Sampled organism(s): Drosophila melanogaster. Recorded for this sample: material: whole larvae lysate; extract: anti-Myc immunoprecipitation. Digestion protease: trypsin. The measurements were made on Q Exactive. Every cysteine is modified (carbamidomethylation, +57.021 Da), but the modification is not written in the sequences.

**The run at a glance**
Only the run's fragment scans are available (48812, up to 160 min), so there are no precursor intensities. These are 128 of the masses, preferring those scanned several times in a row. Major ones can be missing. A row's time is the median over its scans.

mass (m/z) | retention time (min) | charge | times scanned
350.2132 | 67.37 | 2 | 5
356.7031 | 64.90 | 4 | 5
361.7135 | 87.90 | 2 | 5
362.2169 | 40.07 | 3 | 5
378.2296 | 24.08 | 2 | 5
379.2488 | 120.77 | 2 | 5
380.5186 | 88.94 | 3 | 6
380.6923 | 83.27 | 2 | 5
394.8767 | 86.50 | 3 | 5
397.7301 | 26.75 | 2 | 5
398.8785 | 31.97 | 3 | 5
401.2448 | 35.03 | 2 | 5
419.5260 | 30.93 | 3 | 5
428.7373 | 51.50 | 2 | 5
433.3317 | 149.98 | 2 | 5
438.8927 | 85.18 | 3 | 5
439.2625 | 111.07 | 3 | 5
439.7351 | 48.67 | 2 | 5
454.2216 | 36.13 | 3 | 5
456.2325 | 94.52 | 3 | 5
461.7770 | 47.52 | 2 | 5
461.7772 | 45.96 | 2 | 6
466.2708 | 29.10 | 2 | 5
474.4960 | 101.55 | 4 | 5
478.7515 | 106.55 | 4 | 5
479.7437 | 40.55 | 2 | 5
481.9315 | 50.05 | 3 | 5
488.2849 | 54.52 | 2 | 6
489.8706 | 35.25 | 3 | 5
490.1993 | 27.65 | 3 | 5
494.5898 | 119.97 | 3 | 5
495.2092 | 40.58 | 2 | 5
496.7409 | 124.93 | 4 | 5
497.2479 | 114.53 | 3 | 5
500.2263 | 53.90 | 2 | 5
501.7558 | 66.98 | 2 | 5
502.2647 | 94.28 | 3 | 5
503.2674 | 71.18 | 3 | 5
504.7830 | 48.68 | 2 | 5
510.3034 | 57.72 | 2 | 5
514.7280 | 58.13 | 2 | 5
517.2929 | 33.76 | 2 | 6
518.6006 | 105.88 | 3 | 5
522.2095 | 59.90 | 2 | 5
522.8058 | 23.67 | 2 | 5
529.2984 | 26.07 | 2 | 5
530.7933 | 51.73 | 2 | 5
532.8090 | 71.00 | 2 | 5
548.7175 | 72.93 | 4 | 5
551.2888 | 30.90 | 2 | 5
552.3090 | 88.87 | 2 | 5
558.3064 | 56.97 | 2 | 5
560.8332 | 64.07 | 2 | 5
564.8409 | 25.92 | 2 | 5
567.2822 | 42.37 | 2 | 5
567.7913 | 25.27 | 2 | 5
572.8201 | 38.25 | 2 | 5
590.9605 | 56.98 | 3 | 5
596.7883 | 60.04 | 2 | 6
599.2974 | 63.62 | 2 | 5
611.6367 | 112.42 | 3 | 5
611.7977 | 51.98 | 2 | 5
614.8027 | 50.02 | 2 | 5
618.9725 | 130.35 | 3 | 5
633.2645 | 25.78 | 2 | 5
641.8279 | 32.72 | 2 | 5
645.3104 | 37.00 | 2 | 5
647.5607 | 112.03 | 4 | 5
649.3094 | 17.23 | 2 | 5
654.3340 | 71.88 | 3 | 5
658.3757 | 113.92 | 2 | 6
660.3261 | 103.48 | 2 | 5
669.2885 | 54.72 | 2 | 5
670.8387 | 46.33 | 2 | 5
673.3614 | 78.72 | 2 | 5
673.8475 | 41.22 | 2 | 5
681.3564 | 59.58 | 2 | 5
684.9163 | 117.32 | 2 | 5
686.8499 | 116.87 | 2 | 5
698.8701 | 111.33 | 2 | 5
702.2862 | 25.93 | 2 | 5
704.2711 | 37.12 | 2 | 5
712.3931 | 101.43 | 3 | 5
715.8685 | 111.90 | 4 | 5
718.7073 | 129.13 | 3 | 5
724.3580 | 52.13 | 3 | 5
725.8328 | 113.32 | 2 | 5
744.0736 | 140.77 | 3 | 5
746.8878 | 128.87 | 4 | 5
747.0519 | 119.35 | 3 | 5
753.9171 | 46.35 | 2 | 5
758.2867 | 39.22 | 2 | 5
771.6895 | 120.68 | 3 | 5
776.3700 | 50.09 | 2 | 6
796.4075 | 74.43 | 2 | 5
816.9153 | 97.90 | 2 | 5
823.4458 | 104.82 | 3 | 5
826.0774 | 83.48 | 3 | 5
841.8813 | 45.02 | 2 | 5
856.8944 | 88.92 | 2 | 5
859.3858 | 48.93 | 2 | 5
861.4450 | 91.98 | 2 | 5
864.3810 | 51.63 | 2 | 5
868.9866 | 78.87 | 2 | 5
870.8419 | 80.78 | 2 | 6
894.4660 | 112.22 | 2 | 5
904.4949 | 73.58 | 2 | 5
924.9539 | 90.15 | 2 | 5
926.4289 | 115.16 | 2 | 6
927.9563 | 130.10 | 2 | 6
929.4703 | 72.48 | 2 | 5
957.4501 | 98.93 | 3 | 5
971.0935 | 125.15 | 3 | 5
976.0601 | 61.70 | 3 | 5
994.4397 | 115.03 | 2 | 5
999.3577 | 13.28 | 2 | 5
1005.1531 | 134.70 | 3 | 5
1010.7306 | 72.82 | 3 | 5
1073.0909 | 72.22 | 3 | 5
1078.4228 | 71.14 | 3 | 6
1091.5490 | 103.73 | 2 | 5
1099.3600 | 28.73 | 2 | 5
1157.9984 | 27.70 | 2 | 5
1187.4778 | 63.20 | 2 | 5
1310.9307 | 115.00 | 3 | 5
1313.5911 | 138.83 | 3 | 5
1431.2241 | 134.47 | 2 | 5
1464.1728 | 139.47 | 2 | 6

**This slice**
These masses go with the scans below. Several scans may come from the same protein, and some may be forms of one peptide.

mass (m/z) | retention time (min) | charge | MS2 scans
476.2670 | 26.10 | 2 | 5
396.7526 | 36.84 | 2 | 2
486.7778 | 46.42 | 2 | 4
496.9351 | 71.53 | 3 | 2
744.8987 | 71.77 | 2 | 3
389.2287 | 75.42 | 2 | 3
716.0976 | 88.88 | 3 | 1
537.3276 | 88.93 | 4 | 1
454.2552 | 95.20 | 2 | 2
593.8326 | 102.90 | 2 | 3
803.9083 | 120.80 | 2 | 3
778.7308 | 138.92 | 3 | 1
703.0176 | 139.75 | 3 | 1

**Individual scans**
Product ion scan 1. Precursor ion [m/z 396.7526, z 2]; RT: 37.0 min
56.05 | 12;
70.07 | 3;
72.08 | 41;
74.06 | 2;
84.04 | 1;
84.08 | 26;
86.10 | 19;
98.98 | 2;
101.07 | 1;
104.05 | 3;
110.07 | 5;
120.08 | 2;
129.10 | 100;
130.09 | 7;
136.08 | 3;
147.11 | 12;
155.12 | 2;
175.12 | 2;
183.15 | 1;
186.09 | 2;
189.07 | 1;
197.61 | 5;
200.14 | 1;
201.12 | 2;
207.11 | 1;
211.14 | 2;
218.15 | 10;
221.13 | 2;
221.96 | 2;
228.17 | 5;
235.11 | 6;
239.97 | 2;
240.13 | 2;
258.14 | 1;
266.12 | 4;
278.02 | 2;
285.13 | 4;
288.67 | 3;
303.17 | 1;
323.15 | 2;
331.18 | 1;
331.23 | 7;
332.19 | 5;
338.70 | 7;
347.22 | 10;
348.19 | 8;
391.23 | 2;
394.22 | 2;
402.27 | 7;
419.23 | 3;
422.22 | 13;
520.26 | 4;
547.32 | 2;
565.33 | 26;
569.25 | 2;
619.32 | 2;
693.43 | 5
Sequences that fit:
* VKYALAK (99%)
Protein: Small ribosomal subunit protein uS4 (RpS9, P55935)
Peak annotations:
imm V 72.08
imm K-NH3 84.08
imm L/I 86.10
y1-H2O 129.10
y1-NH3 130.09
imm Y 136.08
y1 147.11
y2-H2O 200.14
y2-NH3 201.12
b2-NH3 211.14
y2 218.15
b2 228.17
y3 331.23
y6-NH3 2+ 338.70
y6 2+ 347.22
int. YAL 348.19
b3 391.23
y4 402.27
int. YALA 419.23
y5 565.33
y6 693.43

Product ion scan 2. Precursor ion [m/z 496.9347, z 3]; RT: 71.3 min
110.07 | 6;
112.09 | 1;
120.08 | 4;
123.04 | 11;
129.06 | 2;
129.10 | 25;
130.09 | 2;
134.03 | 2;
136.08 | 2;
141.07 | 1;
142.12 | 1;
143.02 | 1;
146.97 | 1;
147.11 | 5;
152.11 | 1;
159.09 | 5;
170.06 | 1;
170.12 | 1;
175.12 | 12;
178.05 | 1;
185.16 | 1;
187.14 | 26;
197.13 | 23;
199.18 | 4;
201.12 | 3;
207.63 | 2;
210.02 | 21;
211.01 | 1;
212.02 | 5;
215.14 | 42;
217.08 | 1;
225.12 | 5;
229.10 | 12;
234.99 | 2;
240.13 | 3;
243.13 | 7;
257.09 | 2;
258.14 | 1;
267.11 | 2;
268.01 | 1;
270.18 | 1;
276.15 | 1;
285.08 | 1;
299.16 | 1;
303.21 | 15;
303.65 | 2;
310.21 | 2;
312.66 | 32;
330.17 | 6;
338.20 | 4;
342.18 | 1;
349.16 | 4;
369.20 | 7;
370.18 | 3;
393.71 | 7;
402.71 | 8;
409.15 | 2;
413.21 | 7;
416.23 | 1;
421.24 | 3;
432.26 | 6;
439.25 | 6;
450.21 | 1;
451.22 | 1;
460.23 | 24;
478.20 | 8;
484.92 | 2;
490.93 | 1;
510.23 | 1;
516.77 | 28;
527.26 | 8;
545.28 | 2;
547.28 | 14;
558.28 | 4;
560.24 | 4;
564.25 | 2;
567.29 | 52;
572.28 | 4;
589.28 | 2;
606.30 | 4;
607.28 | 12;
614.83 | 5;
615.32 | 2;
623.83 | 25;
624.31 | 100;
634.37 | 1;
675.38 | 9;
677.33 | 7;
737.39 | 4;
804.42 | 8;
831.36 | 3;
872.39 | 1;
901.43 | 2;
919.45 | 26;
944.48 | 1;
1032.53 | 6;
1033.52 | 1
Sequences that fit:
* ELLTLDEKDEKR (99%)
Protein: Small ribosomal subunit protein uS4 (RpS9, P55935)
Peak annotations:
imm R-NH3 112.09
y1 175.12
y3-H2O 2+ 207.63
a2 215.14
b2-H2O 225.12
int. EK-H2O 240.13
b2 243.13
int. EK 258.14
y2 303.21
int. TLD 330.17
y6-H2O 2+ 393.71
y6 2+ 402.71
y10 3+ 416.23
y3 432.26
b4-H2O 439.25
y7-H2O 2+ 451.22
y7 2+ 460.23
prec-H2O 3+ 490.93
y8 2+ 516.77
y4 547.28
y9-H2O 2+ 558.28
y9 2+ 567.29
y10-H2O 2+ 614.83
y10-NH3 2+ 615.32
y10 2+ 623.83
y5 675.38
y6 804.42
y7-H2O 901.43
y7 919.45
y8 1032.53

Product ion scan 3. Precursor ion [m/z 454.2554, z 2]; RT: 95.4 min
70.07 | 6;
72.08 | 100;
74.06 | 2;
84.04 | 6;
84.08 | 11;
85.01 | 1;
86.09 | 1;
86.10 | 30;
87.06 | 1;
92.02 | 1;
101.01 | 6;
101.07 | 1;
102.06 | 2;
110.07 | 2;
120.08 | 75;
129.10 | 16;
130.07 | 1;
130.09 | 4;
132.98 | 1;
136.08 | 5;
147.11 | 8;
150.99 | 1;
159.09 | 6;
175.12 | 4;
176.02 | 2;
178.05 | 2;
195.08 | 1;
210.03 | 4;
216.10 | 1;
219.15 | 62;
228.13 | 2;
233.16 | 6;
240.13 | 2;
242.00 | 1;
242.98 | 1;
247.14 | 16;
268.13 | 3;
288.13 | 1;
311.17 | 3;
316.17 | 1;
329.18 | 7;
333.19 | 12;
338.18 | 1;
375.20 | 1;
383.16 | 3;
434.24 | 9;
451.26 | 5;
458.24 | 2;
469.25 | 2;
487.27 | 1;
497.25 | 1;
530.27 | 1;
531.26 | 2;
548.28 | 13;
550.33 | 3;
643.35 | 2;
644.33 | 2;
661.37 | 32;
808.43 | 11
Sequences that fit:
* VFLNTWK (99%)
Protein: AP complex subunit beta (AP-1-2beta, Q24253)
Peak annotations:
imm V 72.08
imm T 74.06
imm K-NH3 84.08
imm L/I 86.10
imm N 87.06
imm F 120.08
y1-H2O 129.10
y1-NH3 130.09
y1 147.11
imm W 159.09
int. NT 216.10
a2 219.15
int. LN 228.13
b2 247.14
int. TW 288.13
int. LNT-H2O 311.17
y2-NH3 316.17
int. LNT 329.18
y2 333.19
int. FLN 375.20
y3 434.24
y4-H2O 530.27
y4-NH3 531.26
y4 548.28
y5-H2O 643.35
y5 661.37
y6 808.43

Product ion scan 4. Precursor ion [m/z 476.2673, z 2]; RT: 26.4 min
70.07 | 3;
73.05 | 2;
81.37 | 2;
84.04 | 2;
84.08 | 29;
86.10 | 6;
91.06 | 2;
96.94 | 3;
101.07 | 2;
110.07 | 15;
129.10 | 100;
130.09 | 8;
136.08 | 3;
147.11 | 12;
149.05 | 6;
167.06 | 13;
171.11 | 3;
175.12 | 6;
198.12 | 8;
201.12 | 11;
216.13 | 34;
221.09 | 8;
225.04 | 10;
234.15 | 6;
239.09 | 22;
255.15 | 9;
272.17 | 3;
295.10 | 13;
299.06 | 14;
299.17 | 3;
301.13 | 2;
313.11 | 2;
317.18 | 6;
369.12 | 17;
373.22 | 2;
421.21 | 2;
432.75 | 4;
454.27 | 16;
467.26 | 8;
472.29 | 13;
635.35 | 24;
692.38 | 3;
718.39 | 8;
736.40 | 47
Sequences that fit:
* SKTYVTPR (99%)
Protein: Small ribosomal subunit protein uS4 (RpS9, P55935)
Peak annotations:
imm P 70.07
imm K-NH3 84.08
imm Y 136.08
y1 175.12
b2-H2O 198.12
b2 216.13
y2-NH3 255.15
y2 272.17
b3-H2O 299.17
b3 317.18
y3 373.22
y7 2+ 432.75
prec-H2O 2+ 467.26
y4 472.29
y5 635.35
y6-H2O 718.39
y6 736.40

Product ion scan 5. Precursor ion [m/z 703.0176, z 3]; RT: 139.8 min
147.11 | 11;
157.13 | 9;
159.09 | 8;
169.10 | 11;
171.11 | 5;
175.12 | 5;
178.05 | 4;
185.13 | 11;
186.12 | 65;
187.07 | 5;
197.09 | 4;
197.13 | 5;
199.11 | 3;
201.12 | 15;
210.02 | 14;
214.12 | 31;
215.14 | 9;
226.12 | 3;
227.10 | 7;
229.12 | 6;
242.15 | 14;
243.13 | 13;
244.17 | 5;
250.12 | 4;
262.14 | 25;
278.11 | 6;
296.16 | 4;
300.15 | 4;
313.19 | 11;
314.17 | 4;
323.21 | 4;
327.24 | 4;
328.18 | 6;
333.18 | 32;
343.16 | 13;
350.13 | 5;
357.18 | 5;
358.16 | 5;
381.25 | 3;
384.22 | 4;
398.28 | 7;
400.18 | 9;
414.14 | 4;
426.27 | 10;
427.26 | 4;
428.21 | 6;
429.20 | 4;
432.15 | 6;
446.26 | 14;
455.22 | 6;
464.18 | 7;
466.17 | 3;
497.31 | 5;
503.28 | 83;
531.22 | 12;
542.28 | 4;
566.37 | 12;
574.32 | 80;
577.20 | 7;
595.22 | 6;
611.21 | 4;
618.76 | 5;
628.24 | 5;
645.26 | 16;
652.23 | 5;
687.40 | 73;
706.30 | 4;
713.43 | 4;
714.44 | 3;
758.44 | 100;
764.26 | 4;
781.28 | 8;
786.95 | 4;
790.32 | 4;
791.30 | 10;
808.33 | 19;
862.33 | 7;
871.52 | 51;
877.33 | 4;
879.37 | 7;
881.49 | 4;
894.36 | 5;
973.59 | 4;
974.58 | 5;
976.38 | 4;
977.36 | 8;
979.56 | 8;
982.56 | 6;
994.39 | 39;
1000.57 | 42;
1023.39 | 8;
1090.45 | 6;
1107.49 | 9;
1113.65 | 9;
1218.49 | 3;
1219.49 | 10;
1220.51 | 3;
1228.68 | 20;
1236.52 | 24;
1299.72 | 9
Sequences that fit:
* NVEGMNYADIEIALAGLADK (99%)
Protein: Dihydrolipoyllysine-residue succinyltransferase component of 2-oxoglutarate dehydrogenase complex, mitochondrial (Dlst, Q9VGQ1)
Peak annotations:
y1 147.11
int. IA-CO 157.13
int. GL 171.11
int. IA 185.13
a2 186.12
int. EG 187.07
b2-NH3 197.09
int. VE-CO 201.12
b2 214.12
int. IE-CO 215.14
int. VE 229.12
int. LAG 242.15
int. IE 243.13
int. NY-CO 250.12
y2 262.14
int. NY 278.11
int. EIA-H2O 296.16
int. ADI 300.15
int. ALAG 313.19
int. EIA 314.17
y3 333.18
b3 343.16
int. YAD 350.13
int. GLAD 357.18
int. DIE 358.16
b4 400.18
y9-H2O 2+ 427.26
int. ADIE 429.20
int. EGMN 432.15
y4 446.26
int. NYAD 464.18
int. GMNY 466.17
y5 503.28
b5 531.22
y6 574.32
b6-NH3 628.24
b6 645.26
y7 687.40
y8 758.44
b7-H2O 790.32
b7-NH3 791.30
b7 808.33
b8-NH3 862.33
y9 871.52
b8 879.37
b9-H2O 976.38
b9-NH3 977.36
y10-H2O 982.56
b9 994.39
y10 1000.57
b10-NH3 1090.45
y11 1113.65
b11-NH3 1219.49
y12 1228.68
b11 1236.52
y13 1299.72

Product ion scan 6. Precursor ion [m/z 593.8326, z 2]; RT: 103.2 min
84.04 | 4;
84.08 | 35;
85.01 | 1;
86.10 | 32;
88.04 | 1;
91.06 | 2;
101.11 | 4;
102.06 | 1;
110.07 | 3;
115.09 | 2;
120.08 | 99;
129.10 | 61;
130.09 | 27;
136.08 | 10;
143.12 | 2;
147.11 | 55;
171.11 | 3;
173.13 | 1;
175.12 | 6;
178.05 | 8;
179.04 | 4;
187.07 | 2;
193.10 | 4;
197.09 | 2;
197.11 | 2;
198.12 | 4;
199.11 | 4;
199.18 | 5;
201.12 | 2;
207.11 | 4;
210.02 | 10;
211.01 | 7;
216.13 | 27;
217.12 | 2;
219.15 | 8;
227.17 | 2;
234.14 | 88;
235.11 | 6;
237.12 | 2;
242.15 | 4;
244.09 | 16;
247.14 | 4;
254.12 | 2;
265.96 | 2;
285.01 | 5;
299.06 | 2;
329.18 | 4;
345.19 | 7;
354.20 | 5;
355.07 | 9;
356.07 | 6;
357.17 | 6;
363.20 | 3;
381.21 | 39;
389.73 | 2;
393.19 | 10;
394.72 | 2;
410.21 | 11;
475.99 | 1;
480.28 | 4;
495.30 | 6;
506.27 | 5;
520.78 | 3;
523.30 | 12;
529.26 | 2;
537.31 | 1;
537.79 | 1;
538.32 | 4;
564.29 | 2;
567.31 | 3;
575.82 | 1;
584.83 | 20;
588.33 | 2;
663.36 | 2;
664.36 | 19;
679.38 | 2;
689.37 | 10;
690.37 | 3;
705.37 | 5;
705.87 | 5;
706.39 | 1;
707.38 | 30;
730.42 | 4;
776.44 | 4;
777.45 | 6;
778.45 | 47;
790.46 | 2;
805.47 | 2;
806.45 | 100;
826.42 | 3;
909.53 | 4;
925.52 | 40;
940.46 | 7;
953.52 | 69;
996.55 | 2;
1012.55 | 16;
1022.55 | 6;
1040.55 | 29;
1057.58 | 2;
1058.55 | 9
Sequences that fit:
* VN[Ammonia-loss]GRIPSVFSK (70%)
Protein: Small ribosomal subunit protein uS4 (RpS9, P55935), if the peptide is right
Peak annotations:
imm K-NH3 84.08
imm L/I 86.10
imm K 101.11
imm F 120.08
y1-H2O 129.10
y1-NH3 130.09
y1 147.11
b2 197.09
int. FS-CO 207.11
y2-H2O 216.13
y2-NH3 217.12
int. VF-CO 219.15
y2 234.14
int. FS 235.11
int. VF 247.14
b3 254.12
b7-H2O 2+ 345.19
b7 2+ 354.20
y3-H2O 363.20
y3 381.21
b4-NH3 393.19
b8-H2O 2+ 394.72
b4 410.21
y4 480.28
a5 495.30
b5-NH3 506.27
b10 2+ 520.78
b5 523.30
y5 567.31
prec-H2O 2+ 584.83
y6 664.36
a7 679.38
b7-H2O 689.37
b7 707.38
y7 777.45
a8 778.45
b8 806.45
a9 925.52
b9 953.52
a10 1012.55
b10-H2O 1022.55
b10 1040.55

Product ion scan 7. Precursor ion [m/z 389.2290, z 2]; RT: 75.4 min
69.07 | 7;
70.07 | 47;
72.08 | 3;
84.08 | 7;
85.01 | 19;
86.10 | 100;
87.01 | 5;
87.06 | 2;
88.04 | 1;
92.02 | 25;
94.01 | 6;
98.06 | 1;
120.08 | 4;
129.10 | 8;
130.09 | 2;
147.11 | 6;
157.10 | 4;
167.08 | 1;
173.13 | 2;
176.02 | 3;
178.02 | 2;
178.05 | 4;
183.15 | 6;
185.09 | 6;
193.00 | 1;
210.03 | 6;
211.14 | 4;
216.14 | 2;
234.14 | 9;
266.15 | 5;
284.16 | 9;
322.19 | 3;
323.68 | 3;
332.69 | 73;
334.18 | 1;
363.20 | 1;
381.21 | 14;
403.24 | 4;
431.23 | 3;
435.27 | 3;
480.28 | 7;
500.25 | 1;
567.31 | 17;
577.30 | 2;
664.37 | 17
Sequences that fit:
* IPSVFSK (99%)
Protein: Small ribosomal subunit protein uS4 (RpS9, P55935)
Peak annotations:
imm P 70.07
imm V 72.08
imm K-NH3 84.08
imm L/I 86.10
imm F 120.08
y1-H2O 129.10
y1-NH3 130.09
y1 147.11
int. PS-CO 157.10
int. PS-H2O 167.08
a2 183.15
int. PS 185.09
b2 211.14
y2-H2O 216.14
y2 234.14
y5 2+ 284.16
y6-H2O 2+ 323.68
y6 2+ 332.69
int. SVF 334.18
y3-H2O 363.20
y3 381.21
int. PSVF 431.23
y4 480.28
y5 567.31
y6 664.37

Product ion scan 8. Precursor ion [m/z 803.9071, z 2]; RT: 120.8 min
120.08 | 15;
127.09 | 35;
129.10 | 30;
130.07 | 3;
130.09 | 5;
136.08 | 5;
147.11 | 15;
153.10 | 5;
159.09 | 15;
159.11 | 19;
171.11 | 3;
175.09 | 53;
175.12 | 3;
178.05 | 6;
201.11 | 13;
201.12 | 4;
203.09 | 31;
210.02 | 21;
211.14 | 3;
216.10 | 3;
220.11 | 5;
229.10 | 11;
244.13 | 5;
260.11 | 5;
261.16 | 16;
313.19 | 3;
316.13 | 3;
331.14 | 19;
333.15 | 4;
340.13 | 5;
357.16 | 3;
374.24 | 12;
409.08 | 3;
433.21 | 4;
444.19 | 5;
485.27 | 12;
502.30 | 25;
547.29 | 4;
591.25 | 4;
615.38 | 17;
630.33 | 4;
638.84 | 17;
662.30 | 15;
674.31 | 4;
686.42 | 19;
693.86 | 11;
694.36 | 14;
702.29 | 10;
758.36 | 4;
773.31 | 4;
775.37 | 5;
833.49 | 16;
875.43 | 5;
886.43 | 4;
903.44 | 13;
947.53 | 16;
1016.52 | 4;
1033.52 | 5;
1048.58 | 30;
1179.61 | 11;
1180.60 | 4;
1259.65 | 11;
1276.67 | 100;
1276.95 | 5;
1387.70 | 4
Sequences that fit:
* AMQPMTNFAIQLNK (99%)
Protein: AP complex subunit beta (AP-1-2beta, Q24253)
Peak annotations:
imm F 120.08
y1-H2O 129.10
y1-NH3 130.09
y1 147.11
a2 175.09
int. PM-CO 201.11
b2 203.09
int. TN 216.10
int. PM 229.10
y2-NH3 244.13
int. MQ 260.11
y2 261.16
int. AIQ 313.19
b3 331.14
int. NFA 333.15
int. MQP 357.16
y3 374.24
int. PMTN 444.19
y4-NH3 485.27
y4 502.30
y5 615.38
y11-NH3 2+ 630.33
y11 2+ 638.84
int. PMTNFA 662.30
y6 686.42
y12-H2O 2+ 693.86
y12-H2O 2+ 13C 694.36
y7 833.49
y8 947.53
y9 1048.58
y10 1179.61
y11-NH3 1259.65
y11 1276.67
y12-NH3 1387.70

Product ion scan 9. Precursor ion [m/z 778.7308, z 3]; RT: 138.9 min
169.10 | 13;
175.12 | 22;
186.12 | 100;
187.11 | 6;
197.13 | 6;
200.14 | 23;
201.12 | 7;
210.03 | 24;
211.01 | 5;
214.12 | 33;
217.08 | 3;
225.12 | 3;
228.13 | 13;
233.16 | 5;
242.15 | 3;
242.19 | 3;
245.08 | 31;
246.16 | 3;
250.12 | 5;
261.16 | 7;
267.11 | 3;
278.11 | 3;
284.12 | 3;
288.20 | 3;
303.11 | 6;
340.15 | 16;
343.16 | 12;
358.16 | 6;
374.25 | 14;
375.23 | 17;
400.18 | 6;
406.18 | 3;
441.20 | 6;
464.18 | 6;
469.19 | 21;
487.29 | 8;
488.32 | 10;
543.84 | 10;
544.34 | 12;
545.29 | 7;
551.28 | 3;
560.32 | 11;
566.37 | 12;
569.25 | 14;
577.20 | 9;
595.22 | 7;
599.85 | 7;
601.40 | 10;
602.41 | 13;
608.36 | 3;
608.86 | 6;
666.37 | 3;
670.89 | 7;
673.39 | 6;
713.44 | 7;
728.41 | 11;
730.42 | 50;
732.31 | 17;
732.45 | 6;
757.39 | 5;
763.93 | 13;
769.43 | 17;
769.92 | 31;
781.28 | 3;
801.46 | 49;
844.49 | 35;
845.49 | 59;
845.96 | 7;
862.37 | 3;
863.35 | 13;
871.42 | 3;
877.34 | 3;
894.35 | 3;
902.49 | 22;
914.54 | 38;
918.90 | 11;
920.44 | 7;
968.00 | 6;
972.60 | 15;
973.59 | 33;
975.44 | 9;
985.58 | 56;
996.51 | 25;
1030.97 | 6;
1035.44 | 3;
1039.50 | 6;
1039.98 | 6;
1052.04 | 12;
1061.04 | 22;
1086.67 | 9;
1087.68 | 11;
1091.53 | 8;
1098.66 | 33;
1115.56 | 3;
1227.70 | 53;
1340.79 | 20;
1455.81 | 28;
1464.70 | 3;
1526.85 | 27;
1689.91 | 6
Compared with scan 5, this peptide measures about 227.14 Da heavier. Shared peaks include scan 5's b2, b3 and b4. Moved by the same mass: scan 5's y1 to 374.25 (y3 here), y3 to 560.32 (y5 here), y4 to 673.39 (y6 here), y5 to 730.42 (y7 here), y6 to 801.46 (y8 here).
Sequences that fit:
* NVEGMNYADIEIALAGLADKAR (99%)
Protein: Dihydrolipoyllysine-residue succinyltransferase component of 2-oxoglutarate dehydrogenase complex, mitochondrial (Dlst, Q9VGQ1)
Peak annotations:
y1 175.12
a2 186.12
int. KA 200.14
b2 214.12
int. LAG 242.15
y2 246.16
int. NY-CO 250.12
int. NY 278.11
int. GMN 303.11
int. DIE-H2O 340.15
b3 343.16
int. DIE 358.16
y3 374.25
b4 400.18
int. NYAD 464.18
y5 560.32
y13 2+ 670.89
y6 673.39
y14 2+ 728.41
y7 730.42
y15 2+ 763.93
y8 801.46
y17 2+ 902.49
y9 914.54
y18 2+ 968.00
y10 985.58
y19 2+ 996.51
y20-H2O 2+ 1052.04
y20 2+ 1061.04
y11 1098.66
y12 1227.70
y13 1340.79
y14 1455.81
y15 1526.85
y16 1689.91

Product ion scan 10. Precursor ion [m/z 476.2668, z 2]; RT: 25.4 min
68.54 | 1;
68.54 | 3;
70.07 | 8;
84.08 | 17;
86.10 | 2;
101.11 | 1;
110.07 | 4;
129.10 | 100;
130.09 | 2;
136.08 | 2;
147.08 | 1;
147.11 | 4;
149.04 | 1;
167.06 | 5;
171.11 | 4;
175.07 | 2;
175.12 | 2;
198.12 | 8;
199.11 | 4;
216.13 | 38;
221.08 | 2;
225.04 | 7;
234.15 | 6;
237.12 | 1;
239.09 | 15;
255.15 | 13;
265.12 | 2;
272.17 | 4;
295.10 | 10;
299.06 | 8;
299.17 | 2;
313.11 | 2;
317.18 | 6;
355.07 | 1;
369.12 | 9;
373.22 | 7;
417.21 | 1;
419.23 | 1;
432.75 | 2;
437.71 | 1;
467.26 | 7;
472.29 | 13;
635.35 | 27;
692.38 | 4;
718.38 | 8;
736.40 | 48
The same precursor as scan 4. The peaks in common include scan 4's b3, y1, y2, y3, y4, y5, y6 and y7 2+.
Sequences that fit:
* SKTYVTPR (99%)
Protein: Small ribosomal subunit protein uS4 (RpS9, P55935)
Peak annotations:
imm P 70.07
imm K-NH3 84.08
imm K 101.11
imm Y 136.08
y1 175.12
b2-H2O 198.12
b2-NH3 199.11
b2 216.13
int. TY-CO 237.12
y2-NH3 255.15
int. TY 265.12
y2 272.17
b3-H2O 299.17
b3 317.18
y3 373.22
y7 2+ 432.75
prec-H2O 2+ 467.26
y4 472.29
y5 635.35
y6-H2O 718.38
y6 736.40

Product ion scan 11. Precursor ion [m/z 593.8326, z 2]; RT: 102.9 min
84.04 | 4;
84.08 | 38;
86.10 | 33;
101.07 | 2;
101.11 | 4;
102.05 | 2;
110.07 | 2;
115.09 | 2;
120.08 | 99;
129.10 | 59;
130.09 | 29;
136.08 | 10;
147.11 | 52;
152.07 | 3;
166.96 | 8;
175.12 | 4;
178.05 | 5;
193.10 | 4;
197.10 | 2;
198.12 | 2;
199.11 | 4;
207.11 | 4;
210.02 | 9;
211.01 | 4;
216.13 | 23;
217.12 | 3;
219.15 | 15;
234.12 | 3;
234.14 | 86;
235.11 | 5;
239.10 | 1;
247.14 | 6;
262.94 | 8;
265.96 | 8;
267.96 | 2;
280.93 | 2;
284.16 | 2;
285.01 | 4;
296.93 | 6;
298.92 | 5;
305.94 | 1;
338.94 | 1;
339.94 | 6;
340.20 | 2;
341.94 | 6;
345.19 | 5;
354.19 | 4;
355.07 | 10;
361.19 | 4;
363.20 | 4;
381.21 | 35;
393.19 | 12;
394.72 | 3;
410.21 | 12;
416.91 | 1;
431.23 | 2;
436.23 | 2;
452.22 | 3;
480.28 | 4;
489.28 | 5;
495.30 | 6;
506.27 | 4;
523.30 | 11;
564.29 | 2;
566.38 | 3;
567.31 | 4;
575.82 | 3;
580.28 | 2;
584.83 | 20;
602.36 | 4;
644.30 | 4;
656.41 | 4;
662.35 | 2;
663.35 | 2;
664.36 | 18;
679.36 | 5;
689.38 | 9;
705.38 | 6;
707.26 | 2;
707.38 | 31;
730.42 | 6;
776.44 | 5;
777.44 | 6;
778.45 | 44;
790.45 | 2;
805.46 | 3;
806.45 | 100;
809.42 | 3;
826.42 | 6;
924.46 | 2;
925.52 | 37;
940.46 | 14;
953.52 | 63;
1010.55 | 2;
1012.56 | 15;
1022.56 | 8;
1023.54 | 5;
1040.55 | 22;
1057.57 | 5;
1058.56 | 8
Against scan 7, the neutral mass is about 409.21 Da heavier. Shared peaks include that scan's y1, y2, y3, y4, y5, y5 2+ and y6.
Sequences that fit:
* VN[Ammonia-loss]GRIPSVFSK (70%)
Protein: Small ribosomal subunit protein uS4 (RpS9, P55935), if the peptide is right
Peak annotations:
imm K-NH3 84.08
imm L/I 86.10
imm K 101.11
imm F 120.08
y1-H2O 129.10
y1-NH3 130.09
y1 147.11
int. FS-CO 207.11
y2-H2O 216.13
y2-NH3 217.12
int. VF-CO 219.15
y2 234.14
int. FS 235.11
int. VF 247.14
y5 2+ 284.16
b7-H2O 2+ 345.19
b7 2+ 354.19
y3-H2O 363.20
y3 381.21
b4-NH3 393.19
b8-H2O 2+ 394.72
b4 410.21
int. PSVF 431.23
y4 480.28
a5 495.30
b5-NH3 506.27
b5 523.30
y5 567.31
prec-H2O 2+ 584.83
y6 664.36
b7-H2O 689.38
b7 707.38
y7 777.44
a8 778.45
b8 806.45
a9 925.52
b9 953.52
a10 1012.56
b10 1040.55

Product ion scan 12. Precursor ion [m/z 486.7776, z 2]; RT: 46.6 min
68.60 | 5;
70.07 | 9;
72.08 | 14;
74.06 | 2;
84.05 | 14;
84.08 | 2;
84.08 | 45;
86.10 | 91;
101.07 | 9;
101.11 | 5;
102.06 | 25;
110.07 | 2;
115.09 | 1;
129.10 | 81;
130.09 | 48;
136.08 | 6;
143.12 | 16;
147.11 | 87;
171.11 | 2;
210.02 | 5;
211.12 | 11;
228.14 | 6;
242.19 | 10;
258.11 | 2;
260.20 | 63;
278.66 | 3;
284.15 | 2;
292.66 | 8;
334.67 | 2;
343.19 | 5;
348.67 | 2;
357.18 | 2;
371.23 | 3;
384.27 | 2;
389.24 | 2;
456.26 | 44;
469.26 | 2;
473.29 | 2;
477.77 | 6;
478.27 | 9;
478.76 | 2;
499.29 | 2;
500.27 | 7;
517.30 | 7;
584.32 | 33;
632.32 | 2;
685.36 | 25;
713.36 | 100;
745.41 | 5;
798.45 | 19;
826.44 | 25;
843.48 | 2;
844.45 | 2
Sequences that fit:
* ARLDQELK (99%)
Protein: Small ribosomal subunit protein uS4 (RpS9, P55935)
Peak annotations:
imm E-H2O 84.05
imm K-NH3 84.08
imm L/I 86.10
imm Q 101.07
imm K 101.11
imm E 102.06
y1-H2O 129.10
y1-NH3 130.09
y1 147.11
b2-NH3 211.12
b2 228.14
y2-H2O 242.19
int. QE 258.11
y2 260.20
b5-NH3 2+ 284.15
b5 2+ 292.66
b6-NH3 2+ 348.67
b6 2+ 357.18
y3-H2O 371.23
y3 389.24
b4 456.26
prec-H2O 2+ 477.77
y4-H2O 499.29
y4-NH3 500.27
y4 517.30
b5 584.32
a6 685.36
b6 713.36
y6 745.41
a7 798.45
b7 826.44

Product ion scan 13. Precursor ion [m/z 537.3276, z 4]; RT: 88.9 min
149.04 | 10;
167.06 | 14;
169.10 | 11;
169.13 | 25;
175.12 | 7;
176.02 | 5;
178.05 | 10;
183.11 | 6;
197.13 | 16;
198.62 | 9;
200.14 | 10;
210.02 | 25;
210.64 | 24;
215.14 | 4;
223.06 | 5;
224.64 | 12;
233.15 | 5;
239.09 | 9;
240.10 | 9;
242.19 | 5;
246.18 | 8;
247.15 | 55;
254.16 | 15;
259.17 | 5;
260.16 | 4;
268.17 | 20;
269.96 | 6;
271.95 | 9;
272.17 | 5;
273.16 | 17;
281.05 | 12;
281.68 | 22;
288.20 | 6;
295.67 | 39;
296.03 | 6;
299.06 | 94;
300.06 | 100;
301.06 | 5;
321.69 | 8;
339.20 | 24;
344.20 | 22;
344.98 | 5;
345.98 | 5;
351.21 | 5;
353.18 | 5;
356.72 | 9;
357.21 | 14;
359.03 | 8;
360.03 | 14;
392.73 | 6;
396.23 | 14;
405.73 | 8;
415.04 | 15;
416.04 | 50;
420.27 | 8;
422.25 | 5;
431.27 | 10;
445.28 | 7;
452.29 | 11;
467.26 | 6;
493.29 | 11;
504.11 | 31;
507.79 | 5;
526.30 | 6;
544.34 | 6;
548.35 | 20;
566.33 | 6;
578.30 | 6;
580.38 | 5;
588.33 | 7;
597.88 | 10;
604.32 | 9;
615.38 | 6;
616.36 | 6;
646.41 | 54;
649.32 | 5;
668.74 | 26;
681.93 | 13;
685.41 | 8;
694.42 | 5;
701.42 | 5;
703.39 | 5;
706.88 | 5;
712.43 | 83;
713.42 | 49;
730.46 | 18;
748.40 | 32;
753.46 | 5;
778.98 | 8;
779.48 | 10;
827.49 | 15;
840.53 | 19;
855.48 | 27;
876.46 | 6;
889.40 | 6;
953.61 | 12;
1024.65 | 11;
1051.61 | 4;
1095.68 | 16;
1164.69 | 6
Sequences that fit:
* AAPRPPPPAPVAALKPAVAQVK (99%)
Protein: Dihydrolipoyllysine-residue succinyltransferase component of 2-oxoglutarate dehydrogenase complex, mitochondrial (Dlst, Q9VGQ1)
Peak annotations:
b4 2+ 198.62
y2 246.18
b5 2+ 247.15
int. APV 268.17
b6 2+ 295.67
int. APVA 339.20
b7 2+ 344.20
int. PRP 351.21
y7 2+ 356.72
y3-NH3 357.21
b8 2+ 392.73
b4 396.23
y13 3+ 431.27
y4 445.28
int. PVAAL 452.29
int. PAVAQ 467.26
b5 493.29
b11 2+ 526.30
y5 544.34
y11 2+ 548.35
int. PVAALK 580.38
b13-H2O 2+ 588.33
y12 2+ 597.88
y6 615.38
y13 2+ 646.41
y20 3+ 668.74
y14 2+ 681.93
y7 712.43
y15 2+ 730.46
y16 2+ 778.98
y16 2+ 13C 779.48
a9 827.49
y8 840.53
b9 855.48
y9 953.61
y10 1024.65
b11 1051.61
y11 1095.68

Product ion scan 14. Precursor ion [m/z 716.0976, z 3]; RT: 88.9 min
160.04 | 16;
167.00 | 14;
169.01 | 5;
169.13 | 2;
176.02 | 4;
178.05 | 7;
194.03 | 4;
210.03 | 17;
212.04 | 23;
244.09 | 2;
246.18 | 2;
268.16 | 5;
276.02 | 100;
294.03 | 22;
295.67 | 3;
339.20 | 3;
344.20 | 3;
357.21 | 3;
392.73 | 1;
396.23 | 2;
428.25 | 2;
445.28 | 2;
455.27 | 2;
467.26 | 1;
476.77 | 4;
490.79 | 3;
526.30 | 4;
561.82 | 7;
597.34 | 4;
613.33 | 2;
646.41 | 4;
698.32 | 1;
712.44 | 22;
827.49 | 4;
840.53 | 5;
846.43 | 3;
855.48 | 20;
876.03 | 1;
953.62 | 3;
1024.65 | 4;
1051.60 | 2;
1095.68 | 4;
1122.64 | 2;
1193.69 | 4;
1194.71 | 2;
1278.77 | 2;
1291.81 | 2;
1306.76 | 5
The same neutral mass as scan 13, in a different charge state and at about the same time. Recurring here: that scan's y2, y4, y7, y8, y9, y10, y11 and y13 2+.
Sequences that fit:
* AAPRPPPPAPVAALKPAVAQVK (99%)
Protein: Dihydrolipoyllysine-residue succinyltransferase component of 2-oxoglutarate dehydrogenase complex, mitochondrial (Dlst, Q9VGQ1)
Peak annotations:
y2 246.18
int. APV 268.16
b6 2+ 295.67
int. APVA 339.20
b7 2+ 344.20
y3-NH3 357.21
b8 2+ 392.73
b4 396.23
b9 2+ 428.25
y4 445.28
int. PAVAQ 467.26
b10 2+ 476.77
b11 2+ 526.30
b12 2+ 561.82
b13 2+ 597.34
y13 2+ 646.41
y7 712.44
y17 2+ 827.49
y8 840.53
b9 855.48
y18 2+ 876.03
y9 953.62
y10 1024.65
b11 1051.60
y11 1095.68
b12 1122.64
b13 1193.69
a14 1278.77
y13 1291.81
b14 1306.76

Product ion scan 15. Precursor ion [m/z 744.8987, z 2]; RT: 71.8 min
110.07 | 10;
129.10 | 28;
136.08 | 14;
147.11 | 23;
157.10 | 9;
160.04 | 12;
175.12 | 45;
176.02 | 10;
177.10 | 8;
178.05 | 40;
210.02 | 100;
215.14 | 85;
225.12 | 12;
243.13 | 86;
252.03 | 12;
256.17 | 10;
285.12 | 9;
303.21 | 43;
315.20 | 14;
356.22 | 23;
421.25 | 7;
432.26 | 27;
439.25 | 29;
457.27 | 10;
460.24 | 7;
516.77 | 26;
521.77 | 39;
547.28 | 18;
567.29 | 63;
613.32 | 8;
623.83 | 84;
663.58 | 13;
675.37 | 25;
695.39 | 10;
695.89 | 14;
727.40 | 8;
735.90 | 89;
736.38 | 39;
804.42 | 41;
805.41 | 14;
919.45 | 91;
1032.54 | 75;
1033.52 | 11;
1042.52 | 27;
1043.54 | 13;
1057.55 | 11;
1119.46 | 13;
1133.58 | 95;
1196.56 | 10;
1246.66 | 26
The same neutral mass as scan 2, at another charge and at about the same time. Shared peaks include that scan's y4, y5, y6, y7, y8, y8 2+, y9 2+ and y10 2+.
Sequences that fit:
* ELLTLDEKDEKR (99%)
Protein: Small ribosomal subunit protein uS4 (RpS9, P55935)
Peak annotations:
y1 175.12
a2 215.14
b2-H2O 225.12
b2 243.13
y2 303.21
b3 356.22
y3 432.26
b4-H2O 439.25
b4 457.27
y8 2+ 516.77
y4 547.28
y9 2+ 567.29
y10 2+ 623.83
y5 675.37
prec-H2O 2+ 735.90
prec-NH3 2+ 736.38
y6 804.42
y7 919.45
y8 1032.54
b9 1057.55
y9 1133.58
y10 1246.66

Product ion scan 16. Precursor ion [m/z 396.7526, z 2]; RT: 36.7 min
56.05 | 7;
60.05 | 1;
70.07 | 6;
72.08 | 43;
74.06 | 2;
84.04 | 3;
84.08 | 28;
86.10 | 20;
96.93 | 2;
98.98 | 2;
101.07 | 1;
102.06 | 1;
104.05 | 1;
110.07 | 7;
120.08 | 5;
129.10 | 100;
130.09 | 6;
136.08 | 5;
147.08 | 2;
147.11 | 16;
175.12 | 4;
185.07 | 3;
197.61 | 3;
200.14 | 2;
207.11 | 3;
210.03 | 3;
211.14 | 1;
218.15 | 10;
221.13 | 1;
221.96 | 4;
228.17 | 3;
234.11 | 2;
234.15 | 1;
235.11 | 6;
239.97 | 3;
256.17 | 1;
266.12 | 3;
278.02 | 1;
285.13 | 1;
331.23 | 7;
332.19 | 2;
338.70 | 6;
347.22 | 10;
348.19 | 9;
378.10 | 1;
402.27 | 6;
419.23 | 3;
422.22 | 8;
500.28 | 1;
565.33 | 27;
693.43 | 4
The same precursor as scan 1 and at about the same time. Recurring here: that scan's b2, y1, y2, y3, y4, y5, y6 and y6 2+.
Sequences that fit:
* VKYALAK (99%)
Protein: Small ribosomal subunit protein uS4 (RpS9, P55935)
Peak annotations:
imm V 72.08
imm K-NH3 84.08
imm L/I 86.10
y1-H2O 129.10
y1-NH3 130.09
imm Y 136.08
y1 147.11
y2-H2O 200.14
int. YA-CO 207.11
b2-NH3 211.14
y2 218.15
b2 228.17
int. YA 235.11
int. ALA 256.17
y3 331.23
y6-NH3 2+ 338.70
y6 2+ 347.22
int. YAL 348.19
y4 402.27
int. YALA 419.23
y5 565.33
y6 693.43

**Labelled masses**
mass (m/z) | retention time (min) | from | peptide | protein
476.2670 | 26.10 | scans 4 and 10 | SKTYVTPR | RpS9
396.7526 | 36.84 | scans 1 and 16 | VKYALAK | RpS9
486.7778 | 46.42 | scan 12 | ARLDQELK | RpS9
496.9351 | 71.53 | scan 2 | ELLTLDEKDEKR | RpS9
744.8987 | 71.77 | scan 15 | ELLTLDEKDEKR | RpS9
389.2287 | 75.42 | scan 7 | IPSVFSK | RpS9
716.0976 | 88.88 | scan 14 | AAPRPPPPAPVAALKPAVAQVK | Dlst
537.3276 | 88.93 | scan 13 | AAPRPPPPAPVAALKPAVAQVK | Dlst
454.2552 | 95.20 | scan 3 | VFLNTWK | AP-1-2beta
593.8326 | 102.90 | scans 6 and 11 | VN[Ammonia-loss]GRIPSVFSK (uncertain) | RpS9, if the peptide is right
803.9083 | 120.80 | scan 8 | AMQPMTNFAIQLNK | AP-1-2beta
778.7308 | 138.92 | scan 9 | NVEGMNYADIEIALAGLADKAR | Dlst
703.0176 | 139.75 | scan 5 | NVEGMNYADIEIALAGLADK | Dlst

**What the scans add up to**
- Scans 1, 2, 4, 7, 10, 12, 15 and 16: 5 peptides of Small ribosomal subunit protein uS4 (RpS9, P55935). These scans cover residues 6-18, 24-31, 47-53 and 60-71 of its 195 residues. Scans 6 and 11 may belong here too.
- Scans 3 and 8: 2 peptides of AP complex subunit beta (AP-1-2beta, Q24253). These scans cover residues 730-743 and 819-825 of its 921 residues.
- Scans 5, 9, 13 and 14: 3 peptides of Dihydrolipoyllysine-residue succinyltransferase component of 2-oxoglutarate dehydrogenase complex, mitochondrial (Dlst, Q9VGQ1). These scans cover residues 202-223 and 349-370 of its 468 residues.